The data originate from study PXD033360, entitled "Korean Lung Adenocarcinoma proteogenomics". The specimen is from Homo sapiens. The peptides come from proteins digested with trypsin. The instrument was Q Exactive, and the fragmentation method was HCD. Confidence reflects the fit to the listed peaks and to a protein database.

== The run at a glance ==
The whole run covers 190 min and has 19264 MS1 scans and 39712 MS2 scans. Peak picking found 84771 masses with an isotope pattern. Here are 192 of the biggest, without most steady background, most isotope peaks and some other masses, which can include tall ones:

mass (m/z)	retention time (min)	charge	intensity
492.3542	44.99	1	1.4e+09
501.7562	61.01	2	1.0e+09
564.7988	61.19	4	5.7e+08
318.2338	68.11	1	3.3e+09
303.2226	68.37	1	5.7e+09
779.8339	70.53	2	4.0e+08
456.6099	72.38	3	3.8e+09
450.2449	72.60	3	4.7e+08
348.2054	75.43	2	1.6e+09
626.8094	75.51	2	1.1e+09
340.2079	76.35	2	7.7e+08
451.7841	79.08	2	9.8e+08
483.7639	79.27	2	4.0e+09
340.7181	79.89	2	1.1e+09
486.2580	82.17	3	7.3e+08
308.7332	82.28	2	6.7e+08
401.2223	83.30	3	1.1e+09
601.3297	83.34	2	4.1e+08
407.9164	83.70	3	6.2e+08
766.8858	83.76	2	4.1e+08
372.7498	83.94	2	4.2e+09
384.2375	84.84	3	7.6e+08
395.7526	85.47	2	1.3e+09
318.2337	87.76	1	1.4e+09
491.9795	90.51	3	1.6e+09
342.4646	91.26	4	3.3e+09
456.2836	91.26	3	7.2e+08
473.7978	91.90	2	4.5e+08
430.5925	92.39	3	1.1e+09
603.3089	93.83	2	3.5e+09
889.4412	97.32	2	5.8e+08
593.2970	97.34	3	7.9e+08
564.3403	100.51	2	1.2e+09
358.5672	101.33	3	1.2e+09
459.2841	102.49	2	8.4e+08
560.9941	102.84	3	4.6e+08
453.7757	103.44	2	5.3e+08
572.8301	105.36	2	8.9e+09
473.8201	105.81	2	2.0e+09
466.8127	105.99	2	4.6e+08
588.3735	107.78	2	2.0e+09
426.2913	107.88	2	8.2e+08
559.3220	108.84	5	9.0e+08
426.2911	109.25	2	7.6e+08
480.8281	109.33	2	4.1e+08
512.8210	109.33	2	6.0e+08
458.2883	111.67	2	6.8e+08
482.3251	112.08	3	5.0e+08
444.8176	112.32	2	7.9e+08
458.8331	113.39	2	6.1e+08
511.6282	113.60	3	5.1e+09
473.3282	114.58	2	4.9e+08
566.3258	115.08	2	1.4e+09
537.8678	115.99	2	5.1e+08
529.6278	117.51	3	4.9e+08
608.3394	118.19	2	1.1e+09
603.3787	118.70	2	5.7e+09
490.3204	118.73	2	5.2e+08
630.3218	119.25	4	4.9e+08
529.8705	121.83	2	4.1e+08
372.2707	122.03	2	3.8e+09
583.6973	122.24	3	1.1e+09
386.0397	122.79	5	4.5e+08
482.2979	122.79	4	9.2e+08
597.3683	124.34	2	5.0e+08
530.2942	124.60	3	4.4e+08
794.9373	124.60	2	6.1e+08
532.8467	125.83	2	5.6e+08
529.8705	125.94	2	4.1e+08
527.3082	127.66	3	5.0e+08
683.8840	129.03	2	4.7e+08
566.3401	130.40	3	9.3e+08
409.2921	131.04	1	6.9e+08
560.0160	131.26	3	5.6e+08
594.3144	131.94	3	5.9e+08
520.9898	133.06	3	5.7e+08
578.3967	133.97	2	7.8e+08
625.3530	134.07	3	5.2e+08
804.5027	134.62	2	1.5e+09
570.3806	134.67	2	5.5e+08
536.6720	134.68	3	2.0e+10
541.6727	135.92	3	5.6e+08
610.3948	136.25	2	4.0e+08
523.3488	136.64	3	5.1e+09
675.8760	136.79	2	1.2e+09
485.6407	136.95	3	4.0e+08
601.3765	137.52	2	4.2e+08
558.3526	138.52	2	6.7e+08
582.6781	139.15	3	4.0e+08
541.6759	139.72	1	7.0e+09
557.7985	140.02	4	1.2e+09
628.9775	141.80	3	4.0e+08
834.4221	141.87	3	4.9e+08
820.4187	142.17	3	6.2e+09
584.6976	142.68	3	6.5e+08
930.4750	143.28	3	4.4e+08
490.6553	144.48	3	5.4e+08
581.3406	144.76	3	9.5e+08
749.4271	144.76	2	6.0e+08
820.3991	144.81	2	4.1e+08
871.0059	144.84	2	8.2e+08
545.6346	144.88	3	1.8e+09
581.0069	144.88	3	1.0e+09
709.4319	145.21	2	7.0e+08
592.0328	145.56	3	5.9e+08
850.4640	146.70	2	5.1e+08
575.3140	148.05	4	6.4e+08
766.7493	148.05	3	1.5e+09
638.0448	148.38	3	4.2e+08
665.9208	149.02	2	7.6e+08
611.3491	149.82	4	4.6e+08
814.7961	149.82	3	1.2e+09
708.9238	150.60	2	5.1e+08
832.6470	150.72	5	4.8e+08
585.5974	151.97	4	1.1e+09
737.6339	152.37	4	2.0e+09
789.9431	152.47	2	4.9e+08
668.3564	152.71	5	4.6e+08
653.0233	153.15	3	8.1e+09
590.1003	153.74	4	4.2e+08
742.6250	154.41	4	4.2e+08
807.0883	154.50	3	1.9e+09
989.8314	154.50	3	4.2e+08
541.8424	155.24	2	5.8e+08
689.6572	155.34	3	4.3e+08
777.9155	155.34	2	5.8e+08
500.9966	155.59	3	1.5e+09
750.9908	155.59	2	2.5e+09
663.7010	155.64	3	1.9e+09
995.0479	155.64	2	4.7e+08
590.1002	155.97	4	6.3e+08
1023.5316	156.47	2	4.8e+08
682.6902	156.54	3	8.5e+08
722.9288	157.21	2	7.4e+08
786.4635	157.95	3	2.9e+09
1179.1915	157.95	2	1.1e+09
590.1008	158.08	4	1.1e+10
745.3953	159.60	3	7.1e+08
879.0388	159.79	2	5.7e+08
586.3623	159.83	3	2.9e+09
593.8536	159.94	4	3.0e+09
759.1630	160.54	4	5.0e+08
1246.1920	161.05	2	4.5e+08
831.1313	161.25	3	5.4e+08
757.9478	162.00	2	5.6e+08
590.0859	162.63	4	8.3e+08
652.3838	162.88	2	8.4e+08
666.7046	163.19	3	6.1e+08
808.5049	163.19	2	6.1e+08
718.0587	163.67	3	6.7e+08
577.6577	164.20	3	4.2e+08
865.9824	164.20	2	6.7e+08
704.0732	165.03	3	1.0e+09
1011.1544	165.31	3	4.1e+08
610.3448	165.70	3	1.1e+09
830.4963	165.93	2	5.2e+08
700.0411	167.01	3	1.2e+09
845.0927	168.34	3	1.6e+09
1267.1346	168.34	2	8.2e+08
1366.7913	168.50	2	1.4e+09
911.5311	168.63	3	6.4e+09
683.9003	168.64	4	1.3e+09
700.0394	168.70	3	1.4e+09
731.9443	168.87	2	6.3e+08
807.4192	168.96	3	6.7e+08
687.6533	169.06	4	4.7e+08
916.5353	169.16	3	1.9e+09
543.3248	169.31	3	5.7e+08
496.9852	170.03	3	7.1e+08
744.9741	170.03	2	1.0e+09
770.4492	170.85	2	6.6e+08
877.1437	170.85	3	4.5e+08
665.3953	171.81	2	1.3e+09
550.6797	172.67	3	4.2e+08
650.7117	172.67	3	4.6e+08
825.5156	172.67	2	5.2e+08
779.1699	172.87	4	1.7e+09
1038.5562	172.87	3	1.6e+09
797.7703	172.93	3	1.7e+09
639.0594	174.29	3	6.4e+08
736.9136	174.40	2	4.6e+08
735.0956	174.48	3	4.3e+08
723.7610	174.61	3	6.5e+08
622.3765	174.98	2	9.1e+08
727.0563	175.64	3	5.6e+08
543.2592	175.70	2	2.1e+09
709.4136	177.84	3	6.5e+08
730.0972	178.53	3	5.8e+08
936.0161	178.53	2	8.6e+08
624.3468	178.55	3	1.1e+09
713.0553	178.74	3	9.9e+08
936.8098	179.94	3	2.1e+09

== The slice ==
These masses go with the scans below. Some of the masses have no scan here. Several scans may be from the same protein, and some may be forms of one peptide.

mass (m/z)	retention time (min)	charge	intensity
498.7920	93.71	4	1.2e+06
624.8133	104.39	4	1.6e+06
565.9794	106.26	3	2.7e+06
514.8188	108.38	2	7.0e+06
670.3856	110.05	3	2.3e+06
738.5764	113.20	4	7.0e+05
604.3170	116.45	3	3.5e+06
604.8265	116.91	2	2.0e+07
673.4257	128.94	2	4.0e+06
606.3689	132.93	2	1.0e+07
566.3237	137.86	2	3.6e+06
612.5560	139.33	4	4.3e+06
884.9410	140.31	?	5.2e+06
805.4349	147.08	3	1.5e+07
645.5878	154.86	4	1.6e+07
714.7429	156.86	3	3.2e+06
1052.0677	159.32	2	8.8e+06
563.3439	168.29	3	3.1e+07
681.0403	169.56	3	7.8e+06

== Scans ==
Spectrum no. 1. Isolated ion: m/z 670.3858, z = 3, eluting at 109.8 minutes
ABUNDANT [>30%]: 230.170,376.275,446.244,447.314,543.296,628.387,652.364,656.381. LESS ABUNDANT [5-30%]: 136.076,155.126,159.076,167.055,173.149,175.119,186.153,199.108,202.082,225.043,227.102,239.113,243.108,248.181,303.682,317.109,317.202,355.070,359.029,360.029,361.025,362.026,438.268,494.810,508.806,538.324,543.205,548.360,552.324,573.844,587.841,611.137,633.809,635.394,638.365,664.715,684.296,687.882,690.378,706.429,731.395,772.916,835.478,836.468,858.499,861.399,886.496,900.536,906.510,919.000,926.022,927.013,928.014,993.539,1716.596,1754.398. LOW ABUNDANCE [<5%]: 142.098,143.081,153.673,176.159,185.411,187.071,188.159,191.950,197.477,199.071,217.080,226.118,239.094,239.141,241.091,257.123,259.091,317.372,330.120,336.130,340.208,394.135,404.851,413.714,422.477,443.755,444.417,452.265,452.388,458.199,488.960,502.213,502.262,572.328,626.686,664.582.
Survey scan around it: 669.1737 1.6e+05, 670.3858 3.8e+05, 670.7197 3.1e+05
Top hit: (tmt)-GYRTPVLSAEASTAK(tmt)
Match probability: 99%
Peak identities: 230.170 = whole tag | 376.275 = y1 | 652.364 = b10(2+) | 447.314 = y2 | 635.394 = y4 | 548.360 = y3 | 552.324 = b8(2+) | 690.378 = b4-NH3 | 706.429 = y5 | 587.841 = b9(2+) | 687.882 = b11(2+) | 508.806 = b7(2+) | 993.539 = y8 | 772.916 = b13-H2O(2+) | 835.478 = y6 | 303.682 = b3(2+) | 886.496 = b6-NH3 | 136.076 = Y immonium | 731.395 = b12(2+) | 664.715 = parent-NH3(3+) | 906.510 = y7 | 452.265 = b6(2+) | 443.755 = b6-NH3(2+)

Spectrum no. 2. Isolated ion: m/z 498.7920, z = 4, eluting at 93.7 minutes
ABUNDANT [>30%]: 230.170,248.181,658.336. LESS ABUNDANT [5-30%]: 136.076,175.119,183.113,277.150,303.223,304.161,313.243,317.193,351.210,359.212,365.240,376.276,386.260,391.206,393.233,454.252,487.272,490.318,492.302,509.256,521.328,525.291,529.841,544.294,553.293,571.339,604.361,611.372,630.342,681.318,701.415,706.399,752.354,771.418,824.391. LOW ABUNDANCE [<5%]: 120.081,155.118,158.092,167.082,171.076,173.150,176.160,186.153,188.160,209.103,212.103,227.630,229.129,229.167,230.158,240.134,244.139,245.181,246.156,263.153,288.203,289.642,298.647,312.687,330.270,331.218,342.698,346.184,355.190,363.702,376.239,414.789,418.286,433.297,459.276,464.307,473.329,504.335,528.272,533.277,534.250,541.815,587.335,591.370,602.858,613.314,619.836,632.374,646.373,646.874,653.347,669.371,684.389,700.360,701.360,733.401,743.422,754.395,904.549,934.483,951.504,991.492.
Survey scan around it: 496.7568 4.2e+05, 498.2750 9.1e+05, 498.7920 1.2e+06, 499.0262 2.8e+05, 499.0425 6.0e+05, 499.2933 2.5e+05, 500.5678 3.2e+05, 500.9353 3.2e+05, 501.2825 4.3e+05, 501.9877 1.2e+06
Top hit: (tmt)-EQGNIYK(tmt)PNNK(tmt)
Match probability: 99%
Peak identities: 230.170 = whole tag | 658.336 = b4 | 701.415 = y4 | 136.076 = Y immonium | 376.276 = y1 | 487.272 = b2 | 544.294 = b3 | 359.212 = b1 | 529.841 = y5(2+) | 611.372 = y6(2+) | 521.328 = y5-NH3(2+) | 604.361 = y3 | 490.318 = y2 | 630.342 = a4 | 771.418 = b5 | 351.210 = y4(2+) | 331.218 = a1 | 587.335 = y3-NH3 | 743.422 = a5 | 459.276 = a2 | 684.389 = y4-NH3 | 646.874 = b7(2+) 13C | 934.483 = b6 | 754.395 = b5-NH3 | 602.858 = y6-NH3(2+) | 646.373 = b7(2+) | 342.698 = y4-NH3(2+)

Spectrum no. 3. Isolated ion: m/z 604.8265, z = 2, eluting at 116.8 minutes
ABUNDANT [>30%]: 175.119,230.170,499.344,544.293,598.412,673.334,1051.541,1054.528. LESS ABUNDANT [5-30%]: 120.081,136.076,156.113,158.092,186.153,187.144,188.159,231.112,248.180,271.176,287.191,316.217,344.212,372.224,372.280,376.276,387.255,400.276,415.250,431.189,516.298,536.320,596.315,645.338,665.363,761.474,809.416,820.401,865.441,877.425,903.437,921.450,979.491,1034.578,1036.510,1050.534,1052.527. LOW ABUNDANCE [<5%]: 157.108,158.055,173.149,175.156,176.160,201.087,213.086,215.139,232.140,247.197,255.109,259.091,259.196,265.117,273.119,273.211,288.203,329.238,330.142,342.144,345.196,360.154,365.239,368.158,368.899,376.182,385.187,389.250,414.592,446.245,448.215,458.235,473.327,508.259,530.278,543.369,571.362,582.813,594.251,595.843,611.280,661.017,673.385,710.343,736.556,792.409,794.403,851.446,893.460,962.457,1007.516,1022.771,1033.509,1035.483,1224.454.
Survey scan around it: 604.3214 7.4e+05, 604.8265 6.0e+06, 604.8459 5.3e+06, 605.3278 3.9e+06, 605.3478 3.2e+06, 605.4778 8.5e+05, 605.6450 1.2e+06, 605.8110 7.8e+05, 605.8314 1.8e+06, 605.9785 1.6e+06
Top hit: (tmt)-NAEEFTLR
Match probability: 99%
Peak identities: 175.119 = y1 | 230.170 = whole tag | 673.334 = b4 | 544.293 = b3 | 820.401 = b5 | 120.081 = F immonium | 158.092 = y1-NH3 | 344.212 = b1 | 921.450 = b6 | 536.320 = y4 | 903.437 = b6-H2O | 665.363 = y5 | 415.250 = b2 | 645.338 = a4 | 865.441 = y7 | 271.176 = y2-NH3 | 516.298 = a3 | 372.224 = y3-NH3 | 596.315 = parent-NH3(2+) | 387.255 = a2 | 187.144 = int(TL-CO) | 316.217 = a1 | 792.409 = a5 | 794.403 = y6 | 893.460 = a6 | 288.203 = y2 | 157.108 = y1-H2O | 389.250 = y3 | 201.087 = int(AE) | 259.091 = int(EE) | 215.139 = int(TL)
Probable co-eluting peptide: (tmt)-GIVVYTGDR, charge 2, m/z 604.85; its peaks: 400.276 = b2 | 448.215 = y4 | 499.344 = b3 | 598.412 = b4 | 611.280 = y5 | 710.343 = y6 | 761.474 = b5 | 809.416 = y7

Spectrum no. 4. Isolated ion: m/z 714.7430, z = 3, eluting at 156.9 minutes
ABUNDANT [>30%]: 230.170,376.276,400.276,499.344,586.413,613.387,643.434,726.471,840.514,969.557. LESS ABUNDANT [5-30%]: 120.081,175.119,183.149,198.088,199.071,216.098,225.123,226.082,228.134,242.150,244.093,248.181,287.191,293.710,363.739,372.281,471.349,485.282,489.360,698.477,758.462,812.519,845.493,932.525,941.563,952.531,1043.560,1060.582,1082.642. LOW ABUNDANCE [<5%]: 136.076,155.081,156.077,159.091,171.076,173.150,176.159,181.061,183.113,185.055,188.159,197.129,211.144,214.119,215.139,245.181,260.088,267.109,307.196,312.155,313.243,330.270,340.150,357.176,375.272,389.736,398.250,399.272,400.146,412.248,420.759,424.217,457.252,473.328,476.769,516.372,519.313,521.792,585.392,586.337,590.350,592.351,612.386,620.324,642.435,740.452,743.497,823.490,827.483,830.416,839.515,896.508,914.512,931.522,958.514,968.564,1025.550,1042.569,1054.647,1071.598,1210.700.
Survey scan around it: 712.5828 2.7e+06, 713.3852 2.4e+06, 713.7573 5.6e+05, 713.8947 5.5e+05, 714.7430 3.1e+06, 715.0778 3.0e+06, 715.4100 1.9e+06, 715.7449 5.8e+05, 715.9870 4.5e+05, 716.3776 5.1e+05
Top hit: (tmt)-GIVNLNELQSSDGPLK(tmt)
Match probability: 99%
Peak identities: 613.387 = b4 | 643.434 = y4 | 376.276 = y1 | 969.557 = b7 | 726.471 = b5 | 230.170 = whole tag | 499.344 = b3 | 400.276 = b2 | 586.413 = y3 | 840.514 = b6 | 932.525 = y7 | 489.360 = y2 | 758.462 = y5 | 1082.642 = b8 | 941.563 = a7 | 372.281 = a2 | 244.093 = int(NE) | 698.477 = a5 | 845.493 = y6 | 226.082 = int(NE-H2O) | 287.191 = b1 | 228.134 = int(NL) | 293.710 = y3(2+) | 1043.560 = y8-NH3 | 952.531 = b7-NH3 | 216.098 = int(QS) | 471.349 = a3 | 812.519 = a6 | 1060.582 = y8 | 183.149 = int(PL-CO) | 198.088 = int(QS-H2O) | 242.150 = int(LQ) | 914.512 = y7-H2O | 585.392 = a4 | 245.181 = y2(2+) | 357.176 = int(LNE) | 827.483 = y6-H2O | 155.081 = int(GP) | 1042.569 = y8-H2O | 823.490 = b6-NH3 | 1210.700 = b9 | 740.452 = y5-H2O | 1054.647 = a8 | 214.119 = int(VN) | 521.792 = y8-H2O(2+) | 260.088 = int(SDG) | 211.144 = int(PL)

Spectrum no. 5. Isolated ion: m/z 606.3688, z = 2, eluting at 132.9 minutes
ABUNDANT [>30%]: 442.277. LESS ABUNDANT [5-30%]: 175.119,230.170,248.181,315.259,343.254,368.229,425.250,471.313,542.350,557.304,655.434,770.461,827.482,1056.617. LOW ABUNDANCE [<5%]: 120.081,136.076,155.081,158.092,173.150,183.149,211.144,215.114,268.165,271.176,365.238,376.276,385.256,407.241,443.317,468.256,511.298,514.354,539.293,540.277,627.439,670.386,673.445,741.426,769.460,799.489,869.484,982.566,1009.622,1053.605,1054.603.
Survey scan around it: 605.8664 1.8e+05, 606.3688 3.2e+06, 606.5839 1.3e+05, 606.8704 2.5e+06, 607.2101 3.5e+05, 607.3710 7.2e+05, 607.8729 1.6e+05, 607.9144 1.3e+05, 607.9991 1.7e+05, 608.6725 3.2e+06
Top hit: (tmt)-IQALN(deam)GPLR
Match probability: 99%
Peak identities: 442.277 = y4 | 230.170 = whole tag | 770.461 = b5 | 175.119 = y1 | 542.350 = b3 | 471.313 = b2 | 343.254 = b1 | 827.482 = b6 | 425.250 = y4-NH3 | 315.259 = a1 | 655.434 = b4 | 557.304 = y5 | 368.229 = y3-NH3 | 869.484 = y8 | 514.354 = a3 | 183.149 = int(PL-CO) | 385.256 = y3 | 627.439 = a4 | 155.081 = int(GP) | 158.092 = y1-NH3 | 268.165 = int(GPL) | 540.277 = y5-NH3 | 741.426 = y7 | 211.144 = int(PL) | 271.176 = y2-NH3 | 443.317 = a2 | 799.489 = a6 | 670.386 = y6

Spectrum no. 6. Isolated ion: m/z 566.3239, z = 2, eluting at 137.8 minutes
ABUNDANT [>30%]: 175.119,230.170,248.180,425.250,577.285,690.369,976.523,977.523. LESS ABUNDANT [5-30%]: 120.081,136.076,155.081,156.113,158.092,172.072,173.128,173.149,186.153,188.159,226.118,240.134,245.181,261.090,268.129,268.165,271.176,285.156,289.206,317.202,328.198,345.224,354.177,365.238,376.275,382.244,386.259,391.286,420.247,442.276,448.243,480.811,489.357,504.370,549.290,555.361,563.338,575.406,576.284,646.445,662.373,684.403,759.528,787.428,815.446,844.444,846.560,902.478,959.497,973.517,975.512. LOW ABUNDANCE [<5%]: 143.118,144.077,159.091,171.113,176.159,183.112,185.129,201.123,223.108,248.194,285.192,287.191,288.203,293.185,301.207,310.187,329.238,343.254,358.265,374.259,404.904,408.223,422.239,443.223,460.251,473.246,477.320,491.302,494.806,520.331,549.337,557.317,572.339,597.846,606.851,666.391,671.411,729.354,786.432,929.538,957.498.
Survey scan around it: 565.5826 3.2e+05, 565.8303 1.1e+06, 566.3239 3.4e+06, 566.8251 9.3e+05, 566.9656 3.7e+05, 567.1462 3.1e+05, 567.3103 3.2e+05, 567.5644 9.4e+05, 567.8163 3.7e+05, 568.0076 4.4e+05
Top hit: (tmt)-SMEIPGLR
Match probability: 99%
Peak identities: 577.285 = b3 | 230.170 = whole tag | 175.119 = y1 | 690.369 = b4 | 425.250 = y4-NH3 | 555.361 = y5 | 844.444 = b6 | 442.276 = y4 | 345.224 = y3 | 317.202 = b1 | 448.243 = b2 | 549.290 = a3 | 158.092 = y1-NH3 | 268.165 = int(IPG) | 662.373 = a4 | 289.206 = a1 | 815.446 = y7 | 787.428 = b5 | 328.198 = y3-NH3 | 684.403 = y6 | 271.176 = y2-NH3 | 420.247 = a2 | 557.317 = parent-H2O(2+) | 408.223 = y7(2+) | 288.203 = y2 | 666.391 = y6-H2O

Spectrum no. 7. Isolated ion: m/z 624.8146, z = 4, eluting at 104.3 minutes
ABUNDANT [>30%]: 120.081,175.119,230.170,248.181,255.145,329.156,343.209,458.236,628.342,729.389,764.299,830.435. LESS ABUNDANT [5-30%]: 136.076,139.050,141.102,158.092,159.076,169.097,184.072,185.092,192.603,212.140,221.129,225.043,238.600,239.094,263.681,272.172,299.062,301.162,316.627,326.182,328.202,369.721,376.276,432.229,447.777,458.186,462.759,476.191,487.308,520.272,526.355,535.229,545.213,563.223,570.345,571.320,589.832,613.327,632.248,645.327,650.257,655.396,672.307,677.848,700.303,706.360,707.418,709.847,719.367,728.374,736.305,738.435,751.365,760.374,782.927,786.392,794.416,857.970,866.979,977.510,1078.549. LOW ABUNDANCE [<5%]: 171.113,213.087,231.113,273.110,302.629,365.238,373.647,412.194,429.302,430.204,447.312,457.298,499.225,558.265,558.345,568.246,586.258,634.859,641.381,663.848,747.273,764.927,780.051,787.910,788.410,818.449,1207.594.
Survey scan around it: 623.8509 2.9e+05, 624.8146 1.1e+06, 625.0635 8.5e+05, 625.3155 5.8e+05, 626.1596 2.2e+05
Top hit: RGDM(ox)SSNPAK(tmt)ETFTTGLDAPR
Match probability: 99%
Peak identities: 343.209 = y3 | 230.170 = whole tag | 764.299 = b7 | 628.342 = y6 | 729.389 = y7 | 175.119 = y1 | 329.156 = b3 | 830.435 = y8 | 255.145 = y2-NH3 | 458.236 = y4 | 120.081 = F immonium | 700.303 = b7-CH4SO | 476.191 = b4 | 563.223 = b5 | 272.172 = y2 | 977.510 = y9 | 655.396 = int(PAK(tmt)E) | 866.979 = y14(2+) | 632.248 = b6-H2O | 760.374 = b12(2+) | 571.320 = y5 | 782.927 = y12(2+) | 709.847 = b11(2+) | 1078.549 = y10 | 526.355 = int(PAK(tmt)) | 487.308 = int(K(tmt)E) | 751.365 = b12-H2O(2+) | 301.162 = a3 | 736.305 = a7 | 238.600 = b4(2+) | 857.970 = y14-H2O(2+) | 645.327 = b10(2+) | 650.257 = b6 | 169.097 = int(PA) | 316.627 = b6-H2O(2+) | 535.229 = a5 | 545.213 = b5-H2O | 326.182 = y3-NH3 | 141.102 = int(PA-CO) | 158.092 = y1-NH3 | 458.186 = b4-H2O | 159.076 = int(TG) | 429.302 = int(AK(tmt)) | 818.449 = y13(2+) | 586.258 = b6-CH4SO | 412.194 = b4-CH4SO | 171.113 = int(GL) | 273.110 = b5-H2O(2+) | 499.225 = b5-CH4SO | 747.273 = b7-NH3 | 373.647 = b7-H2O(2+) | 558.345 = int(AK(tmt)E) | 1207.594 = y11

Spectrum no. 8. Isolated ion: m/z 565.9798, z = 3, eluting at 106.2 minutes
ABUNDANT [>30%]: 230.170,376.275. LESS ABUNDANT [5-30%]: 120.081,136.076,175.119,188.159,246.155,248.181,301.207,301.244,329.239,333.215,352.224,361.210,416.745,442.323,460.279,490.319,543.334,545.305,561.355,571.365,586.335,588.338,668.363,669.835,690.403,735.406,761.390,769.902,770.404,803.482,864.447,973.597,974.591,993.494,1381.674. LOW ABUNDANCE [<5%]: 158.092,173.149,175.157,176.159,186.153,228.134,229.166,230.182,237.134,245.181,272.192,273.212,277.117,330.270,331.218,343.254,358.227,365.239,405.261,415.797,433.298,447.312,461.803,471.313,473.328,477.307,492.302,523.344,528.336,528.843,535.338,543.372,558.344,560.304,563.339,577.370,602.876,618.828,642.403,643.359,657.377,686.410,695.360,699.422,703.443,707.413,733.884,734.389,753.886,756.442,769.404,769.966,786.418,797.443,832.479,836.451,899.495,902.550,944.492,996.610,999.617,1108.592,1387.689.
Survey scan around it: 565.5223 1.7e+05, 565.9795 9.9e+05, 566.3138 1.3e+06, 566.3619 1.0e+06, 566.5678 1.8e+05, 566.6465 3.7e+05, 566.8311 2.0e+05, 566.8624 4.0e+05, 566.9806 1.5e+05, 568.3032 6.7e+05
Top hit: (tmt)-MVQFEENGRK(tmt)
Match probability: 99%
Peak identities: 230.170 = whole tag | 376.275 = y1 | 588.338 = b3 | 460.279 = b2 | 361.210 = b1 | 120.081 = F immonium | 352.224 = y4(2+) | 416.745 = y5(2+) | 333.215 = a1 | 735.406 = b4 | 668.363 = y9(2+) | 993.494 = b6 | 864.447 = b5 | 1108.592 = y7 | 618.828 = y8(2+) | 686.410 = y4-NH3 | 707.413 = a4 | 560.304 = parent-NH3(3+) | 703.443 = y4 | 836.451 = a5 | 944.492 = y6-NH3 | 832.479 = y5

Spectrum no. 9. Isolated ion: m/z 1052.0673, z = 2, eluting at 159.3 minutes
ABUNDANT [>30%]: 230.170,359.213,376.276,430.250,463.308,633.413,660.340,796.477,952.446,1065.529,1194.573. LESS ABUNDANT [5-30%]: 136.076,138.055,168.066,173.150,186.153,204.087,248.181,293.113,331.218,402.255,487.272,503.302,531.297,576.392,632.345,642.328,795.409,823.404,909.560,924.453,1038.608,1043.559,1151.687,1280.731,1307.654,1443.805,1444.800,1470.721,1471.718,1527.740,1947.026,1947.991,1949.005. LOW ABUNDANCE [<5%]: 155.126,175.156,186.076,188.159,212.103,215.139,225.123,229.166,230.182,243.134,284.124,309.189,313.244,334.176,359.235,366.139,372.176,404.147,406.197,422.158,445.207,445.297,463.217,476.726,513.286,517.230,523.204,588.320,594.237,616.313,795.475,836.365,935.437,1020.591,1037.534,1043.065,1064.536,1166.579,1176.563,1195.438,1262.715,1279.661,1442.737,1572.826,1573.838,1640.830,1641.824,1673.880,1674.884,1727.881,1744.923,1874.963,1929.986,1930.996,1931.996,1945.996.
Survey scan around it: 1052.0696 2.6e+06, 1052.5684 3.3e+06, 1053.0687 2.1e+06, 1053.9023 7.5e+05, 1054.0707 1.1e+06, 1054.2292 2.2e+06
Top hit: (tmt)-EATEYEIELYGISK(tmt)
Match probability: 99%
Peak identities: 230.170 = whole tag | 952.446 = b6 | 463.308 = y2 | 660.340 = b4 | 359.213 = b1 | 633.413 = y4 | 1194.573 = b8 | 430.250 = b2 | 796.477 = y5 | 376.276 = y1 | 1065.529 = b7 | 823.404 = b5 | 531.297 = b3 | 909.560 = y6 | 331.218 = a1 | 1038.608 = y7 | 1307.654 = b9 | 576.392 = y3 | 632.345 = a4 | 1151.687 = y8 | 795.409 = a5 | 402.255 = a2 | 924.453 = a6 | 136.076 = Y immonium | 1444.800 = y10 13C | 1043.559 = parent-NH3(2+) | 1471.718 = b10 13C | 503.302 = a3 | 1527.740 = b11 | 1443.805 = y10 | 642.328 = b4-H2O | 1280.731 = y9 | 293.113 = int(EY) | 1470.721 = b10 | 513.286 = b3-H2O | 1166.579 = a8 | 1043.065 = parent-H2O(2+) | 243.134 = int(EI) | 1020.591 = y7-H2O | 1037.534 = a7 | 215.139 = int(EI-CO) | 404.147 = int(EYE-H2O) | 334.176 = int(LYG) | 1674.884 = y12 13C | 1641.824 = b12 13C | 1176.563 = b8-H2O | 1279.661 = a9 | 1573.838 = y11 13C | 523.204 = int(TEYE) | 1572.826 = y11 | 372.176 = int(EIE) | 1640.830 = b12 | 463.217 = int(ELYG) | 1673.880 = y12 | 445.297 = y2-H2O | 1744.923 = y13 | 1262.715 = y9-H2O | 406.197 = int(YEI) | 225.123 = int(EI-H2O) | 422.158 = int(EYE)

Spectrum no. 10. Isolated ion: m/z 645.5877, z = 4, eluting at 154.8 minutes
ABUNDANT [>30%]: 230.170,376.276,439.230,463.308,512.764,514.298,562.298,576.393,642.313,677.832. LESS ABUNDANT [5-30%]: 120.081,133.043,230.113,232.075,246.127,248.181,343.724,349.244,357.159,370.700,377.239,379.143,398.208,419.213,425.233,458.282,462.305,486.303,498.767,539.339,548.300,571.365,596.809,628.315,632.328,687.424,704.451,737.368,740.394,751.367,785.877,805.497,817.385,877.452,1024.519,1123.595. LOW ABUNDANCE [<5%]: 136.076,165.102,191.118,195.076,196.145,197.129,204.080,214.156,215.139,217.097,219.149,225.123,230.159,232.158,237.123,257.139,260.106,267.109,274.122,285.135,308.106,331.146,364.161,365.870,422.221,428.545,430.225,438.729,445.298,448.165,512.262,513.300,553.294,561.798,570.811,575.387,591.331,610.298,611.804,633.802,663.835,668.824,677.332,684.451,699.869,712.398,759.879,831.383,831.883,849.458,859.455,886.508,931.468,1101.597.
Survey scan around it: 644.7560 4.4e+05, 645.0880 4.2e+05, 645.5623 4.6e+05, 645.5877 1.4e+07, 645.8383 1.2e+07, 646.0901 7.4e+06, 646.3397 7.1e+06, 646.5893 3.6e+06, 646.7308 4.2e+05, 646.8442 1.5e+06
Top hit: (tmt)-FHPEHFVC(cam)AFC(cam)LTQLSK(tmt)
Match probability: 99%
Peak identities: 463.308 = y2 | 439.230 = b5(2+) | 512.764 = b6(2+) | 576.393 = y3 | 562.298 = b7(2+) | 642.313 = b8(2+) | 376.276 = y1 | 514.298 = b2 | 677.832 = b9(2+) | 230.170 = whole tag | 740.394 = b4 | 120.081 = F immonium | 704.451 = y4 | 133.043 = C(cam) immonium | 877.452 = b5 | 687.424 = y4-NH3 | 751.367 = b10(2+) | 377.239 = b1 | 805.497 = y5 | 486.303 = a2 | 246.127 = int(C(cam)L-CO) | 1024.519 = b6 | 379.143 = int(C(cam)AF) | 1123.595 = b7 | 230.113 = int(TQ) | 343.724 = y4-H2O(2+) | 349.244 = a1 | 370.700 = b4(2+) | 232.075 = int(C(cam)A) | 712.398 = a4 | 428.545 = b8(3+) | 197.129 = int(LT-H2O) | 285.135 = int(HF) | 849.458 = a5 | 260.106 = int(VC(cam)) | 364.161 = int(HPE) | 553.294 = b7-H2O(2+) | 257.139 = int(HF-CO) | 204.080 = int(C(cam)A-CO) | 308.106 = int(FC(cam)) | 274.122 = int(C(cam)L) | 215.139 = int(LT) | 445.298 = y2-H2O | 267.109 = int(EH) | 331.146 = int(VC(cam)A) | 232.158 = y2(2+) | 430.225 = b5-H2O(2+) | 668.824 = b9-H2O(2+) | 831.383 = b11(2+) | 610.298 = int(PEHFV)

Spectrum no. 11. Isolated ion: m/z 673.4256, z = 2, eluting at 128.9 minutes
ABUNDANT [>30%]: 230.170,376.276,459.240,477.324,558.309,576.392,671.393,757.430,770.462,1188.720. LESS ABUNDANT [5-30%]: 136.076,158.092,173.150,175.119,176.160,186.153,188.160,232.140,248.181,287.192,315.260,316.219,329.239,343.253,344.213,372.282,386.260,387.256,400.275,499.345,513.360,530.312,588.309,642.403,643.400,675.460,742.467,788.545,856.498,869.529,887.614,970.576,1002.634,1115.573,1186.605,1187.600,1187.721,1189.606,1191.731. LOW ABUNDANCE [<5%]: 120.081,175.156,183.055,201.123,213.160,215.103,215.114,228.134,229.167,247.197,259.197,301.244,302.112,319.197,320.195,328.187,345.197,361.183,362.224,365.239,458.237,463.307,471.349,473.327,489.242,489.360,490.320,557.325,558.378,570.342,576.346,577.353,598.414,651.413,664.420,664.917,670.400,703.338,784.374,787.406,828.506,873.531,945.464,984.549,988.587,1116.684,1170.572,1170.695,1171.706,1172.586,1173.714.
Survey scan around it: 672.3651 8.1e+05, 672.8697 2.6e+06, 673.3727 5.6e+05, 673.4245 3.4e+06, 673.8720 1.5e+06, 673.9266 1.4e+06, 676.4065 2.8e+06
Top hit: (tmt)-NDVLVVTK(tmt)
Match probability: 99%
Peak identities: 459.240 = b2 | 230.170 = whole tag | 671.393 = b4 | 770.462 = b5 | 558.309 = b3 | 576.392 = y3 | 477.324 = y2 | 376.276 = y1 | 675.460 = y4 | 788.545 = y5 | 869.529 = b6 | 344.213 = b1 | 887.614 = y6 | 643.400 = a4 | 530.312 = a3 | 316.219 = a1 | 742.467 = a5 | 1002.634 = y7 | 970.576 = b7 | 386.260 = y5-NH3(2+) | 664.917 = parent-NH3(2+) | 664.420 = parent-H2O(2+) | 201.123 = int(VT) | 213.160 = int(VL) | 215.103 = int(DV) | 328.187 = int(DVL) | 558.378 = y3-H2O

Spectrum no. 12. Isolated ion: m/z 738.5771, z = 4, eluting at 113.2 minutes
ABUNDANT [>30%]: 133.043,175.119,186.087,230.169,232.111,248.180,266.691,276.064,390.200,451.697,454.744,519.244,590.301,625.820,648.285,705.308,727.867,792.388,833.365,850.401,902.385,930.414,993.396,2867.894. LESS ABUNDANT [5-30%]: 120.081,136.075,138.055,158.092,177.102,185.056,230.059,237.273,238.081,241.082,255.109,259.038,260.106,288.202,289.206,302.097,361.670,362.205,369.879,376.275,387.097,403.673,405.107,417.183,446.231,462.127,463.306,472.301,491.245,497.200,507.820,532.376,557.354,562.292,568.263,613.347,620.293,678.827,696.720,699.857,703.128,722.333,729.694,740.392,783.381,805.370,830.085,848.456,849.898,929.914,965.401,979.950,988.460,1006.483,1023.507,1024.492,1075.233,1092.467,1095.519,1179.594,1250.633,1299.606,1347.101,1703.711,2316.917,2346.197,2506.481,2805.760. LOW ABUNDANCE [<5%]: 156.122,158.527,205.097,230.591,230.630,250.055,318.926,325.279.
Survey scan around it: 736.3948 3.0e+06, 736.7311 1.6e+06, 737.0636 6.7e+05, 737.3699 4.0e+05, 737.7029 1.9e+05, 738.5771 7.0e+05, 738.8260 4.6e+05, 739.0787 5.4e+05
Top hit: (tmt)-C(cam)EEGQC(cam)VC(cam)DEGFAGVDC(cam)SEK(tmt)R with an M+1 precursor
Match probability: 99%
Peak identities: 833.365 = b5 | 454.744 = y5(2+) | 625.820 = y9(2+) | 727.867 = y11(2+) | 648.285 = b3 | 590.301 = y8(2+) | 993.396 = b6 | 705.308 = b4 | 930.414 = y14(2+) 13C | 230.169 = whole tag | 133.043 = C(cam) immonium | 792.388 = y12(2+) | 519.244 = b2 | 276.064 = int(C(cam)D) | 850.401 = y13(2+) 13C | 390.200 = b1 | 266.691 = y2(2+) | 175.119 = y1 | 186.087 = int(GQ) | 232.111 = int(C(cam)V-CO) | 929.914 = y14(2+) | 1092.467 = b7 | 849.898 = y13(2+) | 120.081 = F immonium | 965.401 = a6 | 1023.507 = y6 | 805.370 = a5 | 1179.594 = y8 | 783.381 = y12-H2O(2+) | 302.097 = int(DEG) | 405.107 = int(C(cam)DE) | 1250.633 = y9 | 1006.483 = y6-NH3 | 532.376 = y2 | 620.293 = a3 | 462.127 = int(C(cam)DEG) | 491.245 = a2 | 362.205 = a1 | 446.231 = y5-NH3(2+) | 260.106 = int(C(cam)V) | 387.097 = int(C(cam)DE-H2O) | 158.092 = y1-NH3 | 177.102 = int(GF-CO) | 205.097 = int(GF)

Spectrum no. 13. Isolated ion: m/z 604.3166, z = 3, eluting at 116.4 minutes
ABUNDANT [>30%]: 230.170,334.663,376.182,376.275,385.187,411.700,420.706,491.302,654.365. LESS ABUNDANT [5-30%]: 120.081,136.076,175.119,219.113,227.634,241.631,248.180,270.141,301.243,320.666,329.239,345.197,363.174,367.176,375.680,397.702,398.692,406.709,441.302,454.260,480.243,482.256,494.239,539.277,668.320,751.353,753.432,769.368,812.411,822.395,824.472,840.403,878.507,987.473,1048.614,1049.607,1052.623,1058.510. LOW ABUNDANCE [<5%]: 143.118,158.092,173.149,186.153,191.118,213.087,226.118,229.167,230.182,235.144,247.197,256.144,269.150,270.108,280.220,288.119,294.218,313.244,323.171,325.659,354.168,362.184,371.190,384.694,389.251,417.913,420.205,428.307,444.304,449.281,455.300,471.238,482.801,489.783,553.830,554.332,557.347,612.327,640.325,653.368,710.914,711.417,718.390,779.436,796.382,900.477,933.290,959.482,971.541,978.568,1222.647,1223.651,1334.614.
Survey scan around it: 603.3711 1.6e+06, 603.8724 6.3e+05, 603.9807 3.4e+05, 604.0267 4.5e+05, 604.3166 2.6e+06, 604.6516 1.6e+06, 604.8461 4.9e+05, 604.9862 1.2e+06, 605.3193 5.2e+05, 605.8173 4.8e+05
Top hit: (tmt)-DHGETAFAVYDK(tmt)
Match probability: 99%
Peak identities: 376.182 = b5-H2O(2+) | 376.275 = y1 | 230.170 = whole tag | 385.187 = b5(2+) | 420.706 = b6(2+) | 411.700 = b6-H2O(2+) | 654.365 = y3 | 491.302 = y2 | 334.663 = b4(2+) | 120.081 = F immonium | 840.403 = b6 | 753.432 = y4 | 482.256 = b2 | 136.076 = Y immonium | 668.320 = b4 | 824.472 = y5 | 345.197 = b1 | 241.631 = b2(2+) | 751.353 = b5-H2O | 270.141 = b3(2+) | 987.473 = b7 | 539.277 = b3 | 769.368 = b5 | 822.395 = b6-H2O | 494.239 = b7(2+) | 1058.510 = b8 | 219.113 = int(AF) | 454.260 = a2 | 812.411 = a6 | 191.118 = int(AF-CO) | 640.325 = a4 | 959.482 = a7 | 270.108 = int(GET-H2O) | 325.659 = b4-H2O(2+) | 971.541 = y6 | 288.119 = int(GET)

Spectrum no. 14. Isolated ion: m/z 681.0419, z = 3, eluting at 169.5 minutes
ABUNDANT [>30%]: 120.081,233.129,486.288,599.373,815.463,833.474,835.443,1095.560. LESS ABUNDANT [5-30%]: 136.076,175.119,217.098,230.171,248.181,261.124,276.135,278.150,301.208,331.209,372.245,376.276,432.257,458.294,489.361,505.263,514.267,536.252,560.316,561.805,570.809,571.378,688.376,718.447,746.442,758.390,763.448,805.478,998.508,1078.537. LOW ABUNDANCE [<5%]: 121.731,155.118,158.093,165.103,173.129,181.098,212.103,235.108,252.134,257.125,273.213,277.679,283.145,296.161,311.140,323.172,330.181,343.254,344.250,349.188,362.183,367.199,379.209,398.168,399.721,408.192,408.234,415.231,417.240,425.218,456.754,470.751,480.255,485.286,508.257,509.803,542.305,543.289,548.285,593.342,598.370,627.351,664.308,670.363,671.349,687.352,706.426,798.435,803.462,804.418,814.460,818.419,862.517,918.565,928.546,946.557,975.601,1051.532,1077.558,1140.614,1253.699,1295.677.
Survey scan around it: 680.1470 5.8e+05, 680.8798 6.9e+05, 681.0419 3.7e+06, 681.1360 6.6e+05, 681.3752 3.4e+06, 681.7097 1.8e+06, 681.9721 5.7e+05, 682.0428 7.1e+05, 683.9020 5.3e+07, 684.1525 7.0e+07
Top hit: (tmt)-AANIFSIPYFQQTGVR
Match probability: 99%
Peak identities: 486.288 = b3 | 1095.560 = y9 | 599.373 = b4 | 815.463 = b6-H2O | 120.081 = F immonium | 233.129 = int(PY-CO) | 835.443 = y7 | 833.474 = b6 | 746.442 = b5 | 571.378 = a4 | 998.508 = y8 | 230.171 = whole tag | 261.124 = int(PY) | 372.245 = b2 | 688.376 = y6 | 175.119 = y1 | 301.208 = b1 | 136.076 = Y immonium | 217.098 = int(FS-H2O) | 560.316 = y5 | 432.257 = y4 | 458.294 = a3 | 805.478 = a6 | 276.135 = int(FQ) | 718.447 = a5 | 536.252 = int(PYFQ) | 1078.537 = y9-NH3 | 331.209 = y3 | 671.349 = y6-NH3 | 408.192 = int(PYF) | 273.213 = a1 | 928.546 = b7-H2O | 158.093 = y1-NH3 | 1295.677 = y11 | 344.250 = a2 | 918.565 = a7 | 283.145 = int(YF-CO) | 543.289 = y5-NH3 | 548.285 = y9(2+) | 664.308 = int(PYFQQ) | 257.125 = int(QQ) | 415.231 = y4-NH3 | 235.108 = int(FS) | 818.419 = y7-NH3 | 946.557 = b7 | 311.140 = int(YF) | 670.363 = y6-H2O | 1077.558 = y9-H2O | 542.305 = y5-H2O

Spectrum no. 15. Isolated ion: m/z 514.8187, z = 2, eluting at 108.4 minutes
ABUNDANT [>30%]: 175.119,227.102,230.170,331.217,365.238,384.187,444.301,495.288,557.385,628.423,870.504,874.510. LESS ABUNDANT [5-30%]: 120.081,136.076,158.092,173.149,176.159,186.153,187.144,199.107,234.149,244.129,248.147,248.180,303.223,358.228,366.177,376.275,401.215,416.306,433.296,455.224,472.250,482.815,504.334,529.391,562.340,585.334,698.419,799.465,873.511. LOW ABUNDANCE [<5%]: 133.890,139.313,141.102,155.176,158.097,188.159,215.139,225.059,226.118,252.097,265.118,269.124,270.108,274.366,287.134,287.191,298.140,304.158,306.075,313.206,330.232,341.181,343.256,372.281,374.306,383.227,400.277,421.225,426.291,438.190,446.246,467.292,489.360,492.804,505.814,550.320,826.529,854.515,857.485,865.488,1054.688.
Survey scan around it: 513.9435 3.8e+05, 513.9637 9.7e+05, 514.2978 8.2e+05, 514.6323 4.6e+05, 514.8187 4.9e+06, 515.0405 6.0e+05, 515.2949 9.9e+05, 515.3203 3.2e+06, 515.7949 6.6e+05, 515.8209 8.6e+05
Top hit: (tmt)-TLLAPER
Match probability: 99%
Peak identities: 175.119 = y1 | 628.423 = b4 | 557.385 = b3 | 230.170 = whole tag | 384.187 = y3-NH3 | 444.301 = b2 | 331.217 = b1 | 227.102 = int(PE) | 698.419 = y6 | 401.215 = y3 | 585.334 = y5 | 416.306 = a2 | 455.224 = y4-NH3 | 158.092 = y1-NH3 | 303.223 = a1 | 472.250 = y4 | 199.107 = int(PE-CO) | 529.391 = a3 | 287.134 = y2-NH3 | 298.140 = int(APE) | 854.515 = b6 | 426.291 = b2-H2O | 505.814 = parent-H2O(2+) | 304.158 = y2

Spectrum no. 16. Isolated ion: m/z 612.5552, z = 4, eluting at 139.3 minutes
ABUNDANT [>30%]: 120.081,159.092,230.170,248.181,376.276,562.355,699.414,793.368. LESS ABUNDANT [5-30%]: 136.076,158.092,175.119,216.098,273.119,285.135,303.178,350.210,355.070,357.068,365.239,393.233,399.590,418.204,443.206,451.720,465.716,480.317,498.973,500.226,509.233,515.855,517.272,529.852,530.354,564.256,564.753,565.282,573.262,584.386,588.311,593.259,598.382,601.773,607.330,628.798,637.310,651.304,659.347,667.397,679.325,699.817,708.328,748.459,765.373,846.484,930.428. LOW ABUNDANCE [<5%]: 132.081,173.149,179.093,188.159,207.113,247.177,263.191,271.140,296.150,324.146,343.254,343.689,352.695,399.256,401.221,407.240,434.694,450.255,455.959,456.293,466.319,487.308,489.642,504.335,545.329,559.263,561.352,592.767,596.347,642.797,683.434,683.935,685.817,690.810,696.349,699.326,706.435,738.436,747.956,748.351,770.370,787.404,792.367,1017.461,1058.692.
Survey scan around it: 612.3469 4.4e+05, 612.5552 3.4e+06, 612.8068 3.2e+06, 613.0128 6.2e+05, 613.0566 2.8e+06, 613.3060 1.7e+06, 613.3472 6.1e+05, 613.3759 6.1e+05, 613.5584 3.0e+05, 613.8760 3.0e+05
Top hit: (tmt)-YGDNNHSQGVNWFHWK(tmt)
Match probability: 99%
Peak identities: 562.355 = y2 | 376.276 = y1 | 230.170 = whole tag | 793.368 = b5 | 159.092 = W immonium | 120.081 = F immonium | 699.414 = y3 | 565.282 = b3 | 601.773 = b9(2+) | 708.328 = b11(2+) | 136.076 = Y immonium | 679.325 = b4 | 350.210 = y3(2+) | 765.373 = a5 | 699.817 = b11-NH3(2+) | 651.304 = b10(2+) | 509.233 = b7(2+) | 930.428 = b6 | 465.716 = b6(2+) | 593.259 = b9-NH3(2+) | 846.484 = y4 | 564.753 = b8-NH3(2+) | 393.233 = b1 | 573.262 = b8(2+) | 564.256 = b8-H2O(2+) | 273.119 = int(SQG) | 216.098 = int(SQ) | 500.226 = b7-H2O(2+) | 365.239 = a1 | 285.135 = int(FH) | 296.150 = int(HW-CO) | 324.146 = int(HW) | 271.140 = int(GVN) | 450.255 = b2 | 699.326 = b11-H2O(2+) | 592.767 = b9-H2O(2+) | 642.797 = b10-NH3(2+) | 545.329 = y2-NH3 | 1017.461 = b7 | 792.367 = b12-H2O(2+)

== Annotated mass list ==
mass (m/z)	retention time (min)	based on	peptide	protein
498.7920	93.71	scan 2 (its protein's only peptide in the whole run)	(tmt)-EQGNIYK(tmt)PNNK(tmt)	CAV1 (rests on one peptide)
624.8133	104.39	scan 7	RGDM(ox)SSNPAK(tmt)ETFTTGLDAPR	TNC
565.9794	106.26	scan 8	(tmt)-MVQFEENGRK(tmt)	CCT3
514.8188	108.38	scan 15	(tmt)-TLLAPER	TNC
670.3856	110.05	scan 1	(tmt)-GYRTPVLSAEASTAK(tmt)	TNC
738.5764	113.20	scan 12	(tmt)-C(cam)EEGQC(cam)VC(cam)DEGFAGVDC(cam)SEK(tmt)R with an M+1 precursor	TNC
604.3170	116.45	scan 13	(tmt)-DHGETAFAVYDK(tmt)	TNC
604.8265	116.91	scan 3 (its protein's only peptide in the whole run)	(tmt)-NAEEFTLR	UBE2L6 (rests on one peptide)
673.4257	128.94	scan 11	(tmt)-NDVLVVTK(tmt)	ARHGEF16
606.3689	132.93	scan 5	(tmt)-IQALN(deam)GPLR	TNC
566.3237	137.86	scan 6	(tmt)-SMEIPGLR	TNC
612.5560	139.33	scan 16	(tmt)-YGDNNHSQGVNWFHWK(tmt)	TNC
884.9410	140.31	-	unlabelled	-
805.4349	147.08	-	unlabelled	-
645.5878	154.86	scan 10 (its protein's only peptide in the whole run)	(tmt)-FHPEHFVC(cam)AFC(cam)LTQLSK(tmt)	LPXN (rests on one peptide)
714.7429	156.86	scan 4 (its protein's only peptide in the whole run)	(tmt)-GIVNLNELQSSDGPLK(tmt)	PDSS2 (rests on one peptide)
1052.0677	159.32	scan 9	(tmt)-EATEYEIELYGISK(tmt)	TNC
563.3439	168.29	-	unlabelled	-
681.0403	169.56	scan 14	(tmt)-AANIFSIPYFQQTGVR	PGM1

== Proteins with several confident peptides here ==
- Scans 1, 5, 6, 7, 9, 12, 13, 15 and 16: 9 peptides of Tenascin (TNC, P24821). These scans cover residues 356-376, 877-897, 1310-1317, 1423-1437, 1667-1673, 1682-1695, 1955-1963, 2078-2089 and 2158-2173 of its 2201 residues.